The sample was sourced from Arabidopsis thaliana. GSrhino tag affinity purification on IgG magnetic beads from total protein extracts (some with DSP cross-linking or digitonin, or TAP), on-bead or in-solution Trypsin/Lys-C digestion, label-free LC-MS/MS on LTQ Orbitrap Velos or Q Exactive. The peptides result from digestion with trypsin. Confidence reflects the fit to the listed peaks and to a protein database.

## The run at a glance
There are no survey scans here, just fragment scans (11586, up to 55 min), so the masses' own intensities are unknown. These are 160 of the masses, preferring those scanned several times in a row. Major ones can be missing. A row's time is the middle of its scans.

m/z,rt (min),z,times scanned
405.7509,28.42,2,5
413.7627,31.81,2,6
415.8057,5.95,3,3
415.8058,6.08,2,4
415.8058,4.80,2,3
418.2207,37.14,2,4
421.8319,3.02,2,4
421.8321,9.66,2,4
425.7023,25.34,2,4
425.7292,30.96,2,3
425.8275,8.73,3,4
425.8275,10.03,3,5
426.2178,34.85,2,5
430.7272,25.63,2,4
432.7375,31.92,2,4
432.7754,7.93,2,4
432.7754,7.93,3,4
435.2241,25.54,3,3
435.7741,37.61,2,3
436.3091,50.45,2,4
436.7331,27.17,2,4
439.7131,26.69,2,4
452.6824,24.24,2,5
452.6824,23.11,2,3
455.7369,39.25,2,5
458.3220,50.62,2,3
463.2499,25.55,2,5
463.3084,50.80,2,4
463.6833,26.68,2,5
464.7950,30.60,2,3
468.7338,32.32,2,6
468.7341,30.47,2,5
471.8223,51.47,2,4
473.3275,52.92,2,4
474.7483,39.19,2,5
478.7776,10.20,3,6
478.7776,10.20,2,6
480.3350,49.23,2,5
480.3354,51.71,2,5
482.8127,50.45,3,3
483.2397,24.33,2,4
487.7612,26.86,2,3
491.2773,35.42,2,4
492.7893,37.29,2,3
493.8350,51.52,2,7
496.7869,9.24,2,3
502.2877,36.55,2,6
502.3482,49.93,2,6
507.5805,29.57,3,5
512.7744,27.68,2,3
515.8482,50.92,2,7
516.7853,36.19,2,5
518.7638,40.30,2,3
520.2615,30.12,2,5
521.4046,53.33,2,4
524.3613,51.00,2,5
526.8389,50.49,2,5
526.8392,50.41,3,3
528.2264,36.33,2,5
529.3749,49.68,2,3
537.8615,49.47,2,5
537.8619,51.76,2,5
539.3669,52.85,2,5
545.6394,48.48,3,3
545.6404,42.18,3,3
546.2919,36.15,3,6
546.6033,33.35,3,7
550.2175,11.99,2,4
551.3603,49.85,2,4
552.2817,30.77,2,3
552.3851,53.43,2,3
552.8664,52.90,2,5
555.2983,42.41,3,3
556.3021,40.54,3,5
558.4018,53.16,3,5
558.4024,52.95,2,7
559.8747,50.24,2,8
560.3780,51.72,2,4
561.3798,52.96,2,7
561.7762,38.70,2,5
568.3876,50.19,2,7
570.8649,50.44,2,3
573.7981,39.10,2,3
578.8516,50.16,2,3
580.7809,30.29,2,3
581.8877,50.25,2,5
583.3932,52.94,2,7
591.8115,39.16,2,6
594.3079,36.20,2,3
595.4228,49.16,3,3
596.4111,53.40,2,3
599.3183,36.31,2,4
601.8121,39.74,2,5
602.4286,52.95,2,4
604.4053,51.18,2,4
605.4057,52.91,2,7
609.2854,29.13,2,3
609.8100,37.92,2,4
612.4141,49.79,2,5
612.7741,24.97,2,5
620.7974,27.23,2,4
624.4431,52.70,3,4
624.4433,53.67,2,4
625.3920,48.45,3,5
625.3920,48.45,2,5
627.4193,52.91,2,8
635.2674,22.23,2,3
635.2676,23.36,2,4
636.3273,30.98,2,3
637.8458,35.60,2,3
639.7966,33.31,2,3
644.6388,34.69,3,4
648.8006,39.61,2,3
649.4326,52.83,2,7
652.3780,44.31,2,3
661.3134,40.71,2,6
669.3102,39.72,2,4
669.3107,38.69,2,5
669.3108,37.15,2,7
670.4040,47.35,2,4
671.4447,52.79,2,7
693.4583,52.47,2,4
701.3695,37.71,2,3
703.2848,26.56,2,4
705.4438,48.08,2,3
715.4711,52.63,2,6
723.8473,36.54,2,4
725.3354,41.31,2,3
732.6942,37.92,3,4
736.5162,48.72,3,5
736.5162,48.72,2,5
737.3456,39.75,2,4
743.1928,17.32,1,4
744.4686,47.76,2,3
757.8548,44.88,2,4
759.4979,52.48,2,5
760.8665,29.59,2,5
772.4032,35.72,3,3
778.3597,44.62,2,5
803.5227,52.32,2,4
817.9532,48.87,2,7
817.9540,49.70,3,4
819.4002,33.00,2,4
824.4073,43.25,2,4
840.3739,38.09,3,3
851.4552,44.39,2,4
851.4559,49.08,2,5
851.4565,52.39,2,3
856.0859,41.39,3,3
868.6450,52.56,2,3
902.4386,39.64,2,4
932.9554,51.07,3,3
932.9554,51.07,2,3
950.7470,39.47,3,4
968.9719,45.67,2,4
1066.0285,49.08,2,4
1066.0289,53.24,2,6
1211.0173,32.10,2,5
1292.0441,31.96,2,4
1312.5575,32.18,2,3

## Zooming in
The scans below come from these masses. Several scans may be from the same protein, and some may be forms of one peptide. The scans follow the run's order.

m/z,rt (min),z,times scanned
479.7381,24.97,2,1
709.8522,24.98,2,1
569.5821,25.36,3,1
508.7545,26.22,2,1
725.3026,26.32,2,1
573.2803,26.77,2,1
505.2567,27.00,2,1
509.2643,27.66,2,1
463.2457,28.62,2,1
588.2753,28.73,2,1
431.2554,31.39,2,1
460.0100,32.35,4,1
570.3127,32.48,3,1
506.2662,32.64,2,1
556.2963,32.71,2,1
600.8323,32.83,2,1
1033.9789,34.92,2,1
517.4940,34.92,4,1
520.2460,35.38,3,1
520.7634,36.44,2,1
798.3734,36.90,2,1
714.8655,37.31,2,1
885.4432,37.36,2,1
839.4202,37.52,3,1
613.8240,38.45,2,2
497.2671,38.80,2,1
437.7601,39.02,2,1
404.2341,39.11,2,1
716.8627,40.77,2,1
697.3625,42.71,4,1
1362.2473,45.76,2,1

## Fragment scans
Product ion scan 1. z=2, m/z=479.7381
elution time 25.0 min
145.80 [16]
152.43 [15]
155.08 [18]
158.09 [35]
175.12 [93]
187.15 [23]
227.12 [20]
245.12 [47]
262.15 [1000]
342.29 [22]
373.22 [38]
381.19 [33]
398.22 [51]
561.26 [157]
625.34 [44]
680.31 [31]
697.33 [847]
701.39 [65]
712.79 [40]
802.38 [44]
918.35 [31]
Identified fragments:
262.15 → y2
697.33 → b7
561.26 → y5
175.12 → y1
398.22 → b4
245.12 → y2-17
158.09 → y1-17
680.31 → b7-17
155.08 → b2
Peptide: GPSRPSDSR (99%)

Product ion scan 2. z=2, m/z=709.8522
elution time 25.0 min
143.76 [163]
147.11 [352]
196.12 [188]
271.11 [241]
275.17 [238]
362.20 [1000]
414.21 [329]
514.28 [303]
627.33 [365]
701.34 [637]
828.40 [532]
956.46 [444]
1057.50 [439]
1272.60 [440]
Identified fragments:
362.20 → y3
701.34 → prec-17(2+)
828.40 → b7
956.46 → b8
1272.60 → b11
1057.50 → b9
627.33 → b5
147.11 → y1
414.21 → b3
275.17 → y2
Peptide: RQEVNSNQTSQK (99%)

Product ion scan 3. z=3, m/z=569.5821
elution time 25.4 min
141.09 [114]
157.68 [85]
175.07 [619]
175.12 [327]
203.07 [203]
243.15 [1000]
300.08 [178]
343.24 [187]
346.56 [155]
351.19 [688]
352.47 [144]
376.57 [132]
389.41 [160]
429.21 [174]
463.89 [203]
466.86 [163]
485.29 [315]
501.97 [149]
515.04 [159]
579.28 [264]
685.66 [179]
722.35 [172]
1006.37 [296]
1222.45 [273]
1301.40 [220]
Identified fragments: none made
Peptide: unassigned

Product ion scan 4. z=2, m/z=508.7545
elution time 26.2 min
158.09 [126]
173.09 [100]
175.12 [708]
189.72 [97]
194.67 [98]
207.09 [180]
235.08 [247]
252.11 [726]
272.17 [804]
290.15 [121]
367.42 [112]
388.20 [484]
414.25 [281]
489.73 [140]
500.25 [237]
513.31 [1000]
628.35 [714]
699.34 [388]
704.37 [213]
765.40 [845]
Identified fragments:
513.31 → y5
765.40 → y7
252.11 → b2
628.35 → y6
175.12 → y1
414.25 → y4
235.08 → b2-17
158.09 → y1-17
Peptide: HNHDVPAAR (99%)

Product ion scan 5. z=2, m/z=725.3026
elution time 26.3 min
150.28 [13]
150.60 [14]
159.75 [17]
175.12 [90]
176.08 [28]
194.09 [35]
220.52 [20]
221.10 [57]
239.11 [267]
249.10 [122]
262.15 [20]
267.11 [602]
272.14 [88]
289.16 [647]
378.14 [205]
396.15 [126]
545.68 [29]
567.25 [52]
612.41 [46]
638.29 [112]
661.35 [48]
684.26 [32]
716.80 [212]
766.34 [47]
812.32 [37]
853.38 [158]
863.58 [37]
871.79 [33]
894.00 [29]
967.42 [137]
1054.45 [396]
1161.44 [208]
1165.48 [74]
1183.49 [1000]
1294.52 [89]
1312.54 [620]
Identified fragments:
1183.49 → y10
289.16 → y2
1312.54 → y11
267.11 → b2
1054.45 → y9
239.11 → a2
716.80 → prec-17(2+)
1161.44 → b10
378.14 → b3-18
853.38 → y7
967.42 → y8
396.15 → b3
249.10 → b2-18
638.29 → y5
175.12 → y1
1294.52 → y11-18
272.14 → y2-17
1165.48 → y10-18
567.25 → y4
812.32 → b7
684.26 → b6
Peptide: HEESNSQAYDNR (99%)

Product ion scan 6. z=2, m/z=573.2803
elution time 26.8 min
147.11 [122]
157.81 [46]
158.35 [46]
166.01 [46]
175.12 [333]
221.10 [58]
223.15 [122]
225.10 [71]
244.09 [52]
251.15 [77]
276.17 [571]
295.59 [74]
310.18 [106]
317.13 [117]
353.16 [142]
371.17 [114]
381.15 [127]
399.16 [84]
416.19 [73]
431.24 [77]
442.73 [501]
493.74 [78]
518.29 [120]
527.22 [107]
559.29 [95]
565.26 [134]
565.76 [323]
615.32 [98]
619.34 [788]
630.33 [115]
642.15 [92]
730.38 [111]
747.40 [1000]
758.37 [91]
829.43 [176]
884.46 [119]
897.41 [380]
Identified fragments:
747.40 → y6
619.34 → y5
276.17 → y2
442.73 → y7(2+)
175.12 → y1
353.16 → int(SHQ)
381.15 → b4-18
518.29 → y4
884.46 → y7
371.17 → a4
527.22 → b5
310.18 → y5(2+)
399.16 → b4
225.10 → int(SH)
244.09 → b3-18
Peptide: SSSHQTLETR (99%)

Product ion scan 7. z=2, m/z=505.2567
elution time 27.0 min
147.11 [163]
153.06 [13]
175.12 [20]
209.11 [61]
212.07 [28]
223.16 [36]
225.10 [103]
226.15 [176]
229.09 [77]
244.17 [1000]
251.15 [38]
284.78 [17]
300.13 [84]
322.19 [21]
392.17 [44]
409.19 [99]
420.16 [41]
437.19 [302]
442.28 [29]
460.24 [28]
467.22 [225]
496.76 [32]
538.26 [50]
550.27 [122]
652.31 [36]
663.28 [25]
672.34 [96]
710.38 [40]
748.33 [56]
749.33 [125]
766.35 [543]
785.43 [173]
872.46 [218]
Identified fragments:
244.17 → y2
766.35 → b7
437.19 → b4
467.22 → int(HITD)
226.15 → y2-18
147.11 → y1
749.33 → b7-17
550.27 → b5
409.19 → a4
300.13 → b3
229.09 → b2
748.33 → b7-18
420.16 → b4-17
710.38 → y6
251.15 → int(HI)
223.16 → int(HI-28)
460.24 → y4
212.07 → b2-17
322.19 → int(AHI)
Peptide: NNAHITDPK (99%)

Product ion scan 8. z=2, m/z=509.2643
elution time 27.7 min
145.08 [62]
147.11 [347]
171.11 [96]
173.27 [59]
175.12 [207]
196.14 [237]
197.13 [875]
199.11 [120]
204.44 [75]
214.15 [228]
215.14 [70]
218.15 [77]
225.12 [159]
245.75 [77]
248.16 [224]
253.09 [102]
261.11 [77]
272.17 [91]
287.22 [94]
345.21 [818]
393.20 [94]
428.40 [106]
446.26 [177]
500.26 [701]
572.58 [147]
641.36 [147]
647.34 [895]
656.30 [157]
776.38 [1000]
Identified fragments:
776.38 → y7
647.34 → y6
345.21 → y3
500.26 → prec-18(2+)
147.11 → y1
214.15 → a2
248.16 → y2
446.26 → y4
225.12 → b2-17
199.11 → int(TP)
171.11 → int(TP-28)
Peptide: QLESNTPTK (99%)

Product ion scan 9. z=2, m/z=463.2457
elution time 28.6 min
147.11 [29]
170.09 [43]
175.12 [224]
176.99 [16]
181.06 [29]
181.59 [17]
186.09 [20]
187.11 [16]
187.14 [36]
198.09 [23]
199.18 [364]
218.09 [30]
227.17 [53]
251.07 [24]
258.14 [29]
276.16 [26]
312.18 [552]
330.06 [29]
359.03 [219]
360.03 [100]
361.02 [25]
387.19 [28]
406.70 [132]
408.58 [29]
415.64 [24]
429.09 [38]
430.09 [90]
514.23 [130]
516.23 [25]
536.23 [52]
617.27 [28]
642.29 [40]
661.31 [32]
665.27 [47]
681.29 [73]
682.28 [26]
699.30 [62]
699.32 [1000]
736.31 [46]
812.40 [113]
Identified fragments:
699.32 → y6
312.18 → y2
199.18 → a2
175.12 → y1
406.70 → y7(2+)
514.23 → y4
812.40 → y7
227.17 → b2
642.29 → y5
186.09 → int(GQ)
Peptide: LLGQSDHR (99%)

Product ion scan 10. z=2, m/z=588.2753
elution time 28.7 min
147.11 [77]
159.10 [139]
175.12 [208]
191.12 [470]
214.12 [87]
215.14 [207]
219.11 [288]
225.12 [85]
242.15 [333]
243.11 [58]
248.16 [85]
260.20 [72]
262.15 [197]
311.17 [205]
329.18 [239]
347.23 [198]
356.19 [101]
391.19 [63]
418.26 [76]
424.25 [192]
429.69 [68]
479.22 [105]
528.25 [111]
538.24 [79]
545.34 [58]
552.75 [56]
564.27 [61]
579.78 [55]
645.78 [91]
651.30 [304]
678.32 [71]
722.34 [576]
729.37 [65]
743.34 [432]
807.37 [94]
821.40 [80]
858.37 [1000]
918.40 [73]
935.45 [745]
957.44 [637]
Identified fragments:
858.37 → y7
957.44 → y8
191.12 → a2
743.34 → y6
219.11 → b2
175.12 → y1
262.15 → y2
528.25 → y4
479.22 → y8(2+)
429.69 → y7(2+)
391.19 → y3
552.75 → y9(2+)
Peptide: AFVDSQHESR (99%)

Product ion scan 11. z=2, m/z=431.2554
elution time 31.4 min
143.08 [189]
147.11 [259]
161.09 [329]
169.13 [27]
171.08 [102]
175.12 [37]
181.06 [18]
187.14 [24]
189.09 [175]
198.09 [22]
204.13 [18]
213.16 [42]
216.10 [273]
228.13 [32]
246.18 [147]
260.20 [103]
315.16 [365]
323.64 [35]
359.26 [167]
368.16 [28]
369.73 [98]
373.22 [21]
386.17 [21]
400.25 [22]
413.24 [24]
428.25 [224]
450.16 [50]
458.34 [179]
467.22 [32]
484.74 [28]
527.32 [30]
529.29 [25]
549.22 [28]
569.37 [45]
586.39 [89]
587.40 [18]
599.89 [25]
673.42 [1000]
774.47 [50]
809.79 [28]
Identified fragments:
673.42 → y6
315.16 → int(SQV)
161.09 → a2
216.10 → int(SQ)
147.11 → y1
428.25 → int(SQVL)
458.34 → y4
189.09 → b2
359.26 → y3
246.18 → y2
171.08 → b2-18
586.39 → y5
774.47 → y7
569.37 → y5-17
213.16 → int(VL)
228.13 → int(QV)
198.09 → int(SQ-18)
386.17 → b4-18
Peptide: STSQVLVK (99%)

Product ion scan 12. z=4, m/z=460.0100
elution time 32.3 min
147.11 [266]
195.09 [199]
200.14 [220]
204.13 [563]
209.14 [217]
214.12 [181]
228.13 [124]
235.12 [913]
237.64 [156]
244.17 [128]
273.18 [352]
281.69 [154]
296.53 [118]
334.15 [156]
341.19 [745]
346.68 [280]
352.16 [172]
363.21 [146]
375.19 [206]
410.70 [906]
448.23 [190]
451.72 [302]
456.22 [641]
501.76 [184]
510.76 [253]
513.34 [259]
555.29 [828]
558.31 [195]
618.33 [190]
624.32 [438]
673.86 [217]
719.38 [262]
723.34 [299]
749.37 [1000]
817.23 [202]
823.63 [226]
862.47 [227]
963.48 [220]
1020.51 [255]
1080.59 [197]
Identified fragments:
749.37 → y7
235.12 → int(PH)
555.29 → y5
341.19 → y3
456.22 → y4
204.13 → y2
624.32 → y12(2+)
346.68 → y6(2+)
147.11 → y1
1020.51 → y10
510.76 → y10(2+)
200.14 → int(NI-28)
963.48 → y9
673.86 → y13(2+)
375.19 → y7(2+)
195.09 → int(GH)
558.31 → y11-18(2+)
448.23 → int(PHVN)
618.33 → int(PHVNIG)
501.76 → y10-18(2+)
214.12 → int(VN)
352.16 → int(HVD)
237.64 → b4-17(2+)
363.21 → int(KPH)
228.13 → int(NI)
Peptide: KKPHVNIGTIGHVDHGK (99%)

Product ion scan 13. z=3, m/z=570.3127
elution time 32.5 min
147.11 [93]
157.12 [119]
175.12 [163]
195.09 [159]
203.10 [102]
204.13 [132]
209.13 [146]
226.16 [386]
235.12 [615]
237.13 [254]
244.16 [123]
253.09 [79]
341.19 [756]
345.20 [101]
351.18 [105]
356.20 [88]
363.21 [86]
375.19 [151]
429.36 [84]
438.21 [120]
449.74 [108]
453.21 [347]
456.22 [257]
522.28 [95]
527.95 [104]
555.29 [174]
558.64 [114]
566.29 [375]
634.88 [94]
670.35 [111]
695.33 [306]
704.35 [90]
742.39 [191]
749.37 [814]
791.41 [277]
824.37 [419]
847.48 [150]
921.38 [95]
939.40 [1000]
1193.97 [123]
Compared with scan 12, the neutral mass is about 128.09 Da lighter. The peaks in common include scan 12's y1, y2, y3, y4, y5, y7 and y7(2+).
Identified fragments:
749.37 → y7
341.19 → y3
226.16 → b2
456.22 → y4
742.39 → y14(2+)
555.29 → y5
375.19 → y7(2+)
847.48 → b8
209.13 → b2-17
204.13 → y2
438.21 → y4-18
351.18 → int(HVN)
345.20 → b6(2+)
147.11 → y1
363.21 → b3
Peptide: KPHVNIGTIGHVDHGK (99%)

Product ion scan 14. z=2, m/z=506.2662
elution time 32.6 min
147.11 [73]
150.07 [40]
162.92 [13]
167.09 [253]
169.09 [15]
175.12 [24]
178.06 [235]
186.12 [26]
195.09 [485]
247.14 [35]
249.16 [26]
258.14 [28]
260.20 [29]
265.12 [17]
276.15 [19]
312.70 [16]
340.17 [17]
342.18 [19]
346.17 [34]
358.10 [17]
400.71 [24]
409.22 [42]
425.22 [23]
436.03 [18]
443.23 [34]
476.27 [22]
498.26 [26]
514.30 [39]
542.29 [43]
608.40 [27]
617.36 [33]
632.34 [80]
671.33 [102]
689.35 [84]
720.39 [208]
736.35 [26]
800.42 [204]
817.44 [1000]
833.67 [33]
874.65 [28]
Identified fragments:
817.44 → y7
195.09 → b2
167.09 → a2
720.39 → y6
800.42 → y7-17
671.33 → int(PPFTVE)
147.11 → y1
542.29 → int(PPFTV)
409.22 → y7(2+)
443.23 → int(PPFT)
346.17 → int(PFT)
258.14 → y2-18
400.71 → y7-17(2+)
476.27 → y4
342.18 → int(PPF)
276.15 → y2
Peptide: GHPPFTVEK (99%)

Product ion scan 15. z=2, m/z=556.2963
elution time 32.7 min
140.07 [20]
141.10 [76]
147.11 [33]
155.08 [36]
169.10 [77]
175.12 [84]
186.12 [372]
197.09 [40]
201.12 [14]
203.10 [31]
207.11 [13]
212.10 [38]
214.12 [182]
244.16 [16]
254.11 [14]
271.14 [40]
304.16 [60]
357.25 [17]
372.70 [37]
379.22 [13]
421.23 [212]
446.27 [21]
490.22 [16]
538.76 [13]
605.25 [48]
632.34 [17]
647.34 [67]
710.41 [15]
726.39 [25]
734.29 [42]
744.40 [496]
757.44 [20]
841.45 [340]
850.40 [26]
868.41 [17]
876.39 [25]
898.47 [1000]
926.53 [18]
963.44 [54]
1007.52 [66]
Identified fragments:
898.47 → y9
744.40 → y7
186.12 → a2
841.45 → y8
421.23 → y8(2+)
214.12 → b2
175.12 → y1
647.34 → y6
197.09 → b2-17
271.14 → b3
372.70 → y7(2+)
155.08 → int(GP)
726.39 → y7-18
446.27 → y4
254.11 → b3-17
Peptide: NVGPPSNTGIR (99%)

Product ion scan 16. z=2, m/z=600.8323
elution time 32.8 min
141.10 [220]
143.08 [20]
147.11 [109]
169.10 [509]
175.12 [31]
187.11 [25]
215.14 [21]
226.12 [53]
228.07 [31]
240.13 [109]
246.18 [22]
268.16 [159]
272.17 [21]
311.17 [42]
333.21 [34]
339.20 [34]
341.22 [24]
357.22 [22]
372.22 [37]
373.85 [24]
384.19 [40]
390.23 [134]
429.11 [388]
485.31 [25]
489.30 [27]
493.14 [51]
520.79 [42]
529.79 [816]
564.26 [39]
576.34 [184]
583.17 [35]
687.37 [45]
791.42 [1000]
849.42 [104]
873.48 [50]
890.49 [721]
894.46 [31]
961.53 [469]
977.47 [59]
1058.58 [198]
Identified fragments:
791.42 → y8
529.79 → y11(2+)
890.49 → y9
169.10 → int(AP)
961.53 → y10
141.10 → int(AP-28)
1058.58 → y11
576.34 → y6
268.16 → int(PAV)
390.23 → y4
147.11 → y1
240.13 → b3
687.37 → y7-17
520.79 → y11-18(2+)
311.17 → b4
372.22 → y4-18
333.21 → y3
339.20 → int(APAV)
489.30 → y5
187.11 → int(VS)
246.18 → y2
143.08 → b2
Peptide: AAPAVSQSVGSVK (99%)

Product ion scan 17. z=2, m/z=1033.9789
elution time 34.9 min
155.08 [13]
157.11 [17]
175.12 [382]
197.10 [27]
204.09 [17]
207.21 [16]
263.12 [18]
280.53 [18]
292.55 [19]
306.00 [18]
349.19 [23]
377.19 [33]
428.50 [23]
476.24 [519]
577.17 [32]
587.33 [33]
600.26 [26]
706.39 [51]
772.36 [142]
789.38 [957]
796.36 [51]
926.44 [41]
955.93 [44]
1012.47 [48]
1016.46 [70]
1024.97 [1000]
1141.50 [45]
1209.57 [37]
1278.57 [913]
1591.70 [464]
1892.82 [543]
Identified fragments:
1024.97 → prec-18(2+)
789.38 → b7
1278.57 → y12
1892.82 → b18
476.24 → y4
1591.70 → b15
175.12 → y1
772.36 → b7-17
796.36 → b15(2+)
1141.50 → y11
955.93 → y18(2+)
926.44 → b8
587.33 → b5
377.19 → b3
197.10 → b2-17
349.19 → a3
157.11 → y1-18
Peptide: RGYPISDHGSFTGTDVSDR (90%)

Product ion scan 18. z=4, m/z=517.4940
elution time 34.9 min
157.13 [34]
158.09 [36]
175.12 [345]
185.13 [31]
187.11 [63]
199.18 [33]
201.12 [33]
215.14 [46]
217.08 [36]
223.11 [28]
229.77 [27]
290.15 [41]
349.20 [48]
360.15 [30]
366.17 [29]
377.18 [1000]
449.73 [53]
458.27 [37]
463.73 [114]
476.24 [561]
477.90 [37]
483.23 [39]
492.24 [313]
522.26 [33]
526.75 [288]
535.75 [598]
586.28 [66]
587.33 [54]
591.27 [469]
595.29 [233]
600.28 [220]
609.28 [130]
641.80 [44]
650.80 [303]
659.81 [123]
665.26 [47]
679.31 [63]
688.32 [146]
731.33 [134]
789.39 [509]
The same neutral mass as scan 17, at another charge and at about the same time. Recurring here: that scan's b5, b7, y1 and y4.
Identified fragments:
377.18 → y3
535.75 → b10(2+)
476.24 → y4
789.39 → b7
591.27 → y5
175.12 → y1
492.24 → b9(2+)
650.80 → b12-18(2+)
526.75 → b10-18(2+)
600.28 → b11-18(2+)
688.32 → b13(2+)
731.33 → y7-18
609.28 → b11(2+)
659.81 → b12(2+)
463.73 → b8(2+)
679.31 → b13-18(2+)
187.11 → int(VS)
587.33 → b5
349.20 → a3
290.15 → y2
483.23 → b9-18(2+)
217.08 → int(TD)
158.09 → y1-17
201.12 → int(IS)
360.15 → y3-17
366.17 → y7-18(2+)
Peptide: RGYPISDHGSFTGTDVSDR (99%)

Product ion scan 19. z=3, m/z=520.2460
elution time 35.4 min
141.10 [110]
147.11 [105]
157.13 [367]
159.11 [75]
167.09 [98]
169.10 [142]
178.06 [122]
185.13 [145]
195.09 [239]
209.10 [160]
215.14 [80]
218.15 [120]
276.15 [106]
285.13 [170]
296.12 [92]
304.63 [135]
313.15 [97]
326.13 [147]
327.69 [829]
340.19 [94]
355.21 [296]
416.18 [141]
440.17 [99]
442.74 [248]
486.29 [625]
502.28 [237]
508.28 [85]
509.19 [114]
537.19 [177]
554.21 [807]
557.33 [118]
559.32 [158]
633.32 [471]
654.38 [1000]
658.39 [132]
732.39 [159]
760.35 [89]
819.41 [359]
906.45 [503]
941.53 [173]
Identified fragments:
554.21 → b5
906.45 → y8
633.32 → y5
819.41 → y7
355.21 → y3
195.09 → b2
502.28 → y4
537.19 → b5-17
285.13 → int(FH)
209.10 → int(HA)
732.39 → y6
326.13 → b3
416.18 → int(MFH)
218.15 → y2
147.11 → y1
440.17 → b4
167.09 → a2
Peptide: GHMNNVSSVMFHAK (99%)

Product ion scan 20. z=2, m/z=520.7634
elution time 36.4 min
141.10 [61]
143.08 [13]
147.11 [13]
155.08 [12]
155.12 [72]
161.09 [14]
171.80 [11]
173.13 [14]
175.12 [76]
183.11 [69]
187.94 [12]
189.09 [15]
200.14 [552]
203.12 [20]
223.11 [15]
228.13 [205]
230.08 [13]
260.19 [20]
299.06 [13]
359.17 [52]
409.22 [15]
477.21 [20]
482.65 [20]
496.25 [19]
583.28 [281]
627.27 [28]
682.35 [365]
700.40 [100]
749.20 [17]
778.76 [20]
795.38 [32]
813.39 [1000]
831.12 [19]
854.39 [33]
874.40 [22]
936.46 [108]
Identified fragments:
813.39 → y7
200.14 → a2
682.35 → y6
583.28 → y5
228.13 → b2
175.12 → y1
359.17 → b3
496.25 → y4
409.22 → y3
Peptide: NIMVSSYAR (99%)

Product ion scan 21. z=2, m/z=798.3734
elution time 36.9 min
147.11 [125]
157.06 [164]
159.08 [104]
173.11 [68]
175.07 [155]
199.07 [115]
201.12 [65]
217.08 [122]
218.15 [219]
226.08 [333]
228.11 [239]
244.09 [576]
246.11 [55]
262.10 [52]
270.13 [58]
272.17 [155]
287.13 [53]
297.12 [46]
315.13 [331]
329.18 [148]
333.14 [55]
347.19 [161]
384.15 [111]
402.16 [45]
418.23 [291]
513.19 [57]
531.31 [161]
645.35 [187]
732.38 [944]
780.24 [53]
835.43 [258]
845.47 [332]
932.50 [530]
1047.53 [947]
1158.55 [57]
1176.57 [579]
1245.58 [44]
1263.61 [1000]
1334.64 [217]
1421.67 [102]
Identified fragments:
1263.61 → y12
1047.53 → y10
732.38 → y7
1176.57 → y11
244.09 → b3-18
932.50 → y9
845.47 → y8
315.13 → b4-18
418.23 → y4
218.15 → y2
1334.64 → y13
645.35 → y6
157.06 → b2-18
531.31 → y5
347.19 → y3
175.07 → b2
329.18 → y3-18
147.11 → y1
217.08 → int(SE)
199.07 → int(SE-18)
159.08 → int(SA)
1421.67 → y14
201.12 → y2-17
1158.55 → y11-18
333.14 → b4
246.11 → int(SSA)
262.10 → b3
402.16 → b5-18
1245.58 → y12-18
Peptide: SSSASEDSISNLAEAK (99%)

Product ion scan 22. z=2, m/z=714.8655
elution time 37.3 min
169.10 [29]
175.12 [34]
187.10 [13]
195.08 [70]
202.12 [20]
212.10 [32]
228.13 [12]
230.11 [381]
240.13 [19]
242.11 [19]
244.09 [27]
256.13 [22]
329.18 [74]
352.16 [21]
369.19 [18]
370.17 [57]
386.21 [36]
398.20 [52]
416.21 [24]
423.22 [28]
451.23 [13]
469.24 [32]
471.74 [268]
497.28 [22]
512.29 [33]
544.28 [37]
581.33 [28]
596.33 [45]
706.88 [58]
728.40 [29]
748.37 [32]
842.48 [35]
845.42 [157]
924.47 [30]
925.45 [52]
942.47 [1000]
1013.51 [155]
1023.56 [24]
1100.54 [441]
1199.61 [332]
Identified fragments:
942.47 → y9
1100.54 → y11
230.11 → b2
1199.61 → y12
471.74 → y9(2+)
845.42 → y8
1013.51 → y10
329.18 → b3
370.17 → int(SAPN)
398.20 → b4-18
925.45 → y9-17
544.28 → y5
386.21 → y3
175.12 → y1
469.24 → b5-18
748.37 → y7
212.10 → b2-18
924.47 → y9-18
169.10 → int(AP)
423.22 → y8(2+)
416.21 → b4
256.13 → int(SAP)
202.12 → a2
369.19 → y3-17
228.13 → int(QV)
Peptide: TQVSAPPGFSAPNR (99%)

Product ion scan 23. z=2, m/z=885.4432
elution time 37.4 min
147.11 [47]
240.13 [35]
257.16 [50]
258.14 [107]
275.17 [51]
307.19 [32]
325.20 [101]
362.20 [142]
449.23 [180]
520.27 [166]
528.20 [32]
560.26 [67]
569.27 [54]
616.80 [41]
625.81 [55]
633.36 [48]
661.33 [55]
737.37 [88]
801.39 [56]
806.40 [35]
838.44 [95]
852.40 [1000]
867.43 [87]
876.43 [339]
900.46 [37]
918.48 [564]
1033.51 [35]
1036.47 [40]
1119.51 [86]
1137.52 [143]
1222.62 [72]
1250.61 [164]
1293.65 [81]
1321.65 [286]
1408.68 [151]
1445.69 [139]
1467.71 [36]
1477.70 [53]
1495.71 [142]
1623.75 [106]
Identified fragments:
852.40 → b7
918.48 → y9
876.43 → prec-18(2+)
1321.65 → b12
449.23 → y4
520.27 → y5
1250.61 → b11
1408.68 → b13
1137.52 → b10
1495.71 → b14
362.20 → y3
1445.69 → y13
258.14 → y2-17
1623.75 → b15
325.20 → b3
737.37 → b6
1119.51 → b10-18
1293.65 → a12
1222.62 → a11
560.26 → b10-18(2+)
801.39 → y14(2+)
625.81 → b11(2+)
661.33 → b12(2+)
569.27 → b10(2+)
1477.70 → b14-18
275.17 → y2
257.16 → y2-18
633.36 → y6
147.11 → y1
616.80 → b11-18(2+)
1036.47 → b9
900.46 → y9-18
1467.71 → a14
1033.51 → y10
307.19 → b3-18
528.20 → int(PWED)
Peptide: APRPWEDPSTLASSQK (99%)

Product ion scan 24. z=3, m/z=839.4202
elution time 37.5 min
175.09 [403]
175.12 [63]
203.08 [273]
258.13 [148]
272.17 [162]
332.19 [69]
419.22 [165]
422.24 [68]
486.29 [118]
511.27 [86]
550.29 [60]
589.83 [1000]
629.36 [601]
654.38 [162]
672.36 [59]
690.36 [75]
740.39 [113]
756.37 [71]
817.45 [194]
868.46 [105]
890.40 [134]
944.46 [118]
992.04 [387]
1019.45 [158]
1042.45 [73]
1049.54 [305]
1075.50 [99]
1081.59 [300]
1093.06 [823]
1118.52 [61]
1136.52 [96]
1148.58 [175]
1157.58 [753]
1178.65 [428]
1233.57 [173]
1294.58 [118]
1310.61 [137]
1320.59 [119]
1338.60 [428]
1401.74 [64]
Identified fragments:
589.83 → y11(2+)
1093.06 → y20(2+)
1157.58 → y21(2+)
629.36 → y6
1178.65 → y11
1338.60 → b12
175.09 → a2
992.04 → y18(2+)
1049.54 → y19(2+)
1081.59 → y10
203.08 → b2
817.45 → y15(2+)
1148.58 → y21-18(2+)
419.22 → y4
1320.59 → b12-18
740.39 → y7-17
868.46 → y8-17
332.19 → y3
422.24 → int(PPVQ)
550.29 → int(PPVQQ)
Peptide: AMESDYSVRPTTPPVQQPLSGQK (99%)

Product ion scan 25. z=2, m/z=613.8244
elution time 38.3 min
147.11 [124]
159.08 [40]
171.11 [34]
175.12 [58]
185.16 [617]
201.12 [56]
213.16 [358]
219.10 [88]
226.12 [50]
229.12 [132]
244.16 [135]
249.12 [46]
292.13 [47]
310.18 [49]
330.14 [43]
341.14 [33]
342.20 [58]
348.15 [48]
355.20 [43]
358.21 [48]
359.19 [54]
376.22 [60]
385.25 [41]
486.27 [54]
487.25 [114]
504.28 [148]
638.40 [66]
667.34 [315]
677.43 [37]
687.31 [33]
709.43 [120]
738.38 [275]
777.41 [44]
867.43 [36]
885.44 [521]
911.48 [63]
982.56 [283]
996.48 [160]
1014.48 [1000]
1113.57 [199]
Identified fragments:
1014.48 → y8
185.16 → a2
885.44 → y7
213.16 → b2
667.34 → y5
738.38 → y6
996.48 → y8-18
504.28 → y4
229.12 → int(VE)
147.11 → y1
487.25 → y4-17
376.22 → y3
342.20 → b3
201.12 → int(VE-28)
359.19 → y3-17
486.27 → y4-18
348.15 → int(EFA)
358.21 → y3-18
292.13 → int(YQ)
330.14 → int(EFA-18)
867.43 → y7-18
Peptide: IVEFAYQQTK (99%)

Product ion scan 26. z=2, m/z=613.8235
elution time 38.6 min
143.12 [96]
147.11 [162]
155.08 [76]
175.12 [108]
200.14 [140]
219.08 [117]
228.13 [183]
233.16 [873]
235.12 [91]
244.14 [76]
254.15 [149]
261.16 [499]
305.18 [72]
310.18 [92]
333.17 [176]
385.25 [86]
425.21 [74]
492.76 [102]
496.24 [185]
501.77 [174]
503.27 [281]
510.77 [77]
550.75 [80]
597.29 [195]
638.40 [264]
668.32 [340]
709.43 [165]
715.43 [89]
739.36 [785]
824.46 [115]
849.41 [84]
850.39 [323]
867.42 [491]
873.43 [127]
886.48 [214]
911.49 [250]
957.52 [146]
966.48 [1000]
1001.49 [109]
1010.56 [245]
Identified fragments:
966.48 → y9
233.16 → a2
739.36 → y7
261.16 → b2
867.42 → y8
668.32 → y6
850.39 → y8-17
597.29 → y5
496.24 → y4
228.13 → int(VQ)
333.17 → y3
147.11 → y1
200.14 → int(VQ-28)
425.21 → y8-18(2+)
Peptide: FIVQAATYGEK (99%)

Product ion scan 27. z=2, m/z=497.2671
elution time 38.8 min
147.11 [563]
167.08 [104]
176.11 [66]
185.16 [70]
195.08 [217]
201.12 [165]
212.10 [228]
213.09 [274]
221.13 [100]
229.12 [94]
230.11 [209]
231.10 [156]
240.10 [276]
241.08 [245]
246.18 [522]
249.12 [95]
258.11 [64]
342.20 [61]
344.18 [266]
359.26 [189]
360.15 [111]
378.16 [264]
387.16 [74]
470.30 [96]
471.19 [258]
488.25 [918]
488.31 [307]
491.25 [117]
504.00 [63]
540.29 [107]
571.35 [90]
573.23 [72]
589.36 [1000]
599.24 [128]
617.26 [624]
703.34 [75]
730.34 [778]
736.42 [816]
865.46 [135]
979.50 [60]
Identified fragments:
589.36 → y5
488.25 → prec-18(2+)
736.42 → y6
730.34 → b6-18
617.26 → b5-18
147.11 → y1
246.18 → y2
488.31 → y4
240.10 → b2-18
344.18 → int(TEL)
378.16 → int(EFT)
241.08 → b2-17
230.11 → a2
359.26 → y3
865.46 → y7
491.25 → int(FTEL)
360.15 → int(EFT-18)
221.13 → int(FT-28)
470.30 → y4-18
249.12 → int(FT)
571.35 → y5-18
387.16 → b3-18
258.11 → b2
342.20 → int(ELV)
Peptide: QEFTELVK (99%)

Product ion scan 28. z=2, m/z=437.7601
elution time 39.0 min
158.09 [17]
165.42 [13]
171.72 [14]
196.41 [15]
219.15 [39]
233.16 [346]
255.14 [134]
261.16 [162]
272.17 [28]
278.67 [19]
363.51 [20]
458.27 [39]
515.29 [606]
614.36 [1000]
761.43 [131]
Identified fragments:
614.36 → y6
515.29 → y5
233.16 → a2
261.16 → b2
255.14 → y2-17
761.43 → y7
458.27 → y4
272.17 → y2
158.09 → y1-17
Peptide: LFVGSVPR (99%)

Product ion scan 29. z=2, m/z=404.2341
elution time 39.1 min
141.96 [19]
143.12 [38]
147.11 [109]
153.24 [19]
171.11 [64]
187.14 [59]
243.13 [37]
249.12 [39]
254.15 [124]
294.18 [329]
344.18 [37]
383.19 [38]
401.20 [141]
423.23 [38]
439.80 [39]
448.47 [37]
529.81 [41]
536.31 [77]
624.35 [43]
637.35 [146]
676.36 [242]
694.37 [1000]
Identified fragments:
694.37 → y6
294.18 → y2
676.36 → y6-18
637.35 → y5
401.20 → int(GTLE)
254.15 → b3-18
147.11 → y1
536.31 → y4
171.11 → b2
143.12 → a2
423.23 → y3
344.18 → int(TLE)
243.13 → int(LE)
Peptide: IGTLEFK (99%)

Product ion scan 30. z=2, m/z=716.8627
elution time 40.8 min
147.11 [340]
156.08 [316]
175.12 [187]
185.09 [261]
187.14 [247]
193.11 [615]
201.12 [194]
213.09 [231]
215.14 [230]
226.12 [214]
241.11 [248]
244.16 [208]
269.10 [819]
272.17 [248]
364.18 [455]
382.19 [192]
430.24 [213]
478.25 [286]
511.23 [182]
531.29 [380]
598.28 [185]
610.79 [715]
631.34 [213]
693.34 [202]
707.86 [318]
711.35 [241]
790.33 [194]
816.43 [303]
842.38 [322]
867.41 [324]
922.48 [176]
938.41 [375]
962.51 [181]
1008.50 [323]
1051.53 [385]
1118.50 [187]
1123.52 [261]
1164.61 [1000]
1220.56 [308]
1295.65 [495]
Identified fragments:
1164.61 → y10
269.10 → b2
1295.65 → y11
364.18 → b3-18
1051.53 → y9
147.11 → y1
842.38 → b7
707.86 → prec-18(2+)
478.25 → y4
241.11 → a2
187.14 → int(LT-28)
711.35 → b6
215.14 → int(LT)
201.12 → int(SI)
382.19 → b3
511.23 → b4
922.48 → y8
Peptide: HMIESIMLTTEK (99%)

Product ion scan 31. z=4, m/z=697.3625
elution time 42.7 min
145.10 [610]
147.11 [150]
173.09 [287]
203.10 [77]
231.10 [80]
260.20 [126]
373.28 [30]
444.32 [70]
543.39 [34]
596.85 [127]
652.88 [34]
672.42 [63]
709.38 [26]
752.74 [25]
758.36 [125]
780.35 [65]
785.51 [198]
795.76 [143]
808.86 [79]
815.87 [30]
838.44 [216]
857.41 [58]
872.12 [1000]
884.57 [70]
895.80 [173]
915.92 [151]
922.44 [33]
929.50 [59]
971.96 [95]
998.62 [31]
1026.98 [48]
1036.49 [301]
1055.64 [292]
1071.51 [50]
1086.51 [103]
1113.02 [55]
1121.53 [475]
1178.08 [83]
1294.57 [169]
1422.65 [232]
Identified fragments:
872.12 → y22(3+)
145.10 → a2
1055.64 → y10
173.09 → b2
838.44 → y21(3+)
785.51 → y7
895.80 → y23(3+)
147.11 → y1
596.85 → y11(2+)
260.20 → y2
231.10 → int(TE)
203.10 → int(TE-28)
444.32 → y4
884.57 → y8
672.42 → y6
543.39 → y5
998.62 → y9
373.28 → y3
709.38 → y18(3+)
Peptide: TATEEEIRPYFEQHGNVLEVALIK (99%)

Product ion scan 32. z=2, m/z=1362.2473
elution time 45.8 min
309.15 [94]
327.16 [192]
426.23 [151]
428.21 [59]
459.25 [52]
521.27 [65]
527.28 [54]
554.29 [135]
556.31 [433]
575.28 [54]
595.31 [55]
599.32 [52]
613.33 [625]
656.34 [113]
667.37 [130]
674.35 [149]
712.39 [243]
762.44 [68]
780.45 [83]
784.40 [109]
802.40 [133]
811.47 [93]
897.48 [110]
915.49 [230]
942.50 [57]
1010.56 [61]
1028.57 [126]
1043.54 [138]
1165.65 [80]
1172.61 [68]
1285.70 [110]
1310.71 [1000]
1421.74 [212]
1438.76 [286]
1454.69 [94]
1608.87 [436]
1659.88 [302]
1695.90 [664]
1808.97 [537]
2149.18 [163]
Identified fragments:
1310.71 → y14
1695.90 → y18
613.33 → y7
1808.97 → y19
1608.87 → y17
556.31 → y6
1438.76 → y15
712.39 → y8
915.49 → b9
1421.74 → y15-17
327.16 → int(PTQ)
2149.18 → y23
426.23 → int(PTQV)
674.35 → b6
1043.54 → y11
554.29 → int(PTQVGA)
802.40 → b8
1028.57 → b10
656.34 → b6-18
1285.70 → b13
897.48 → b9-18
784.40 → b8-18
309.15 → int(GPPG)
811.47 → y9
1172.61 → b12
1010.56 → b10-18
428.21 → int(TPTQ)
942.50 → y10
595.31 → y7-18
575.28 → b5
599.32 → int(PGLTMV)
459.25 → y5
Peptide: FTPTQVGAIISGIQPGLTMVVGPPGTGK (99%)

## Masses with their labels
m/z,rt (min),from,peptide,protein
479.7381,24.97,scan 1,GPSRPSDSR,Flowering time control protein FCA (A0A5S9XUY3)
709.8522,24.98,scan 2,RQEVNSNQTSQK,non-specific serine/threonine protein kinase (Q9MAI7)
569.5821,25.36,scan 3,not assigned,-
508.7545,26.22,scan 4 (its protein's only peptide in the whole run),HNHDVPAAR,WRKY3 (or a close relative) (rests on one peptide)
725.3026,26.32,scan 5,HEESNSQAYDNR,Uncharacterized protein (A0A654FD35)
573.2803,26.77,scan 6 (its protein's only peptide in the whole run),SSSHQTLETR,Eukaryotic translation initiation factor 3 subunit I (A0A5S9X7F3) (rests on one peptide)
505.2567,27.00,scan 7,NNAHITDPK,At3g12260
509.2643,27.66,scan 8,QLESNTPTK,NRPA1
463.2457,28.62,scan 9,LLGQSDHR,Uncharacterized protein (A0A654FD35)
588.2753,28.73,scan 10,AFVDSQHESR,VPS54
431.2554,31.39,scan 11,STSQVLVK,At2g21390 (or a close relative)
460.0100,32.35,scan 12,KKPHVNIGTIGHVDHGK,TUFA
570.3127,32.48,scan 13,KPHVNIGTIGHVDHGK,TUFA
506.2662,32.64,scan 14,GHPPFTVEK,NRPA1
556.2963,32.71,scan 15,NVGPPSNTGIR,Flowering time control protein FCA (A0A5S9XUY3)
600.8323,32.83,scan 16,AAPAVSQSVGSVK,Flowering time control protein FCA (A0A5S9XUY3)
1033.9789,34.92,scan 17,RGYPISDHGSFTGTDVSDR,Flowering time control protein FCA (A0A5S9XUY3)
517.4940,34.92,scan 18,RGYPISDHGSFTGTDVSDR,Flowering time control protein FCA (A0A5S9XUY3)
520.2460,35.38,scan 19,GHMNNVSSVMFHAK,At2g21390 (or a close relative)
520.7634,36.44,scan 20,NIMVSSYAR,TUBG1 (or a close relative)
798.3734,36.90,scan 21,SSSASEDSISNLAEAK,non-specific serine/threonine protein kinase (Q9MAI7)
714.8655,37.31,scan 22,TQVSAPPGFSAPNR,Uncharacterized protein (A0A654FD35)
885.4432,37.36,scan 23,APRPWEDPSTLASSQK,hypothetical protein (A0A384L4L6)
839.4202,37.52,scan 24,AMESDYSVRPTTPPVQQPLSGQK,Flowering time control protein FCA (A0A5S9XUY3)
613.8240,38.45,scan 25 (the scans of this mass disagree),IVEFAYQQTK,At2g21390 (or a close relative)
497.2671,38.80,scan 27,QEFTELVK,hypothetical protein (A0A384L4L6)
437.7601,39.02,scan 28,LFVGSVPR,Flowering time control protein FCA (A0A5S9XUY3)
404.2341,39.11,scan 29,IGTLEFK,Flowering time control protein FCA (A0A5S9XUY3)
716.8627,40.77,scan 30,HMIESIMLTTEK,ATO
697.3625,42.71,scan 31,TATEEEIRPYFEQHGNVLEVALIK,Flowering time control protein FCA (A0A5S9XUY3)
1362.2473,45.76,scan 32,FTPTQVGAIISGIQPGLTMVVGPPGTGK,EMB2765 (A0A178VV92)

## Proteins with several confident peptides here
- Scans 1, 15, 16, 17, 18, 24, 28, 29 and 31: 8 peptides of Flowering time control protein FCA (C24_LOCUS18204, A0A5S9XUY3). These scans cover residues 62-70, 201-242, 248-279, 332-338, 471-481 and 708-720 of its 873 residues.
- Scans 2 and 21: 2 peptides of non-specific serine/threonine protein kinase (Q9MAI7). These scans cover residues 370-381 and 487-502 of its 690 residues.
- Scans 5, 9 and 22: 3 peptides of Uncharacterized protein (At3g45630, A0A654FD35). These scans cover residues 657-664, 688-699 and 760-773 of its 989 residues.
- Scans 8, 14 and 26: 3 peptides of DNA-directed RNA polymerase I subunit 1 (NRPA1, Q9SVY0). These scans cover residues 152-160, 731-739 and 1629-1639 of its 1670 residues.
- Scans 11, 19 and 25: 3 peptides of Coatomer subunit alpha-2 (At2g21390, Q9SJT9). These scans cover residues 246-259, 432-439 and 691-700 of its 1218 residues. Each could also come from a close relative.
- Scans 12 and 13: 2 peptides of Elongation factor Tu, chloroplastic (TUFA, P17745). These scans cover residues 76-92 of its 476 residues.
- Scans 23 and 27: 2 peptides of hypothetical protein (At3g52220, A0A384L4L6). These scans cover residues 102-109 and 135-150 of its 237 residues.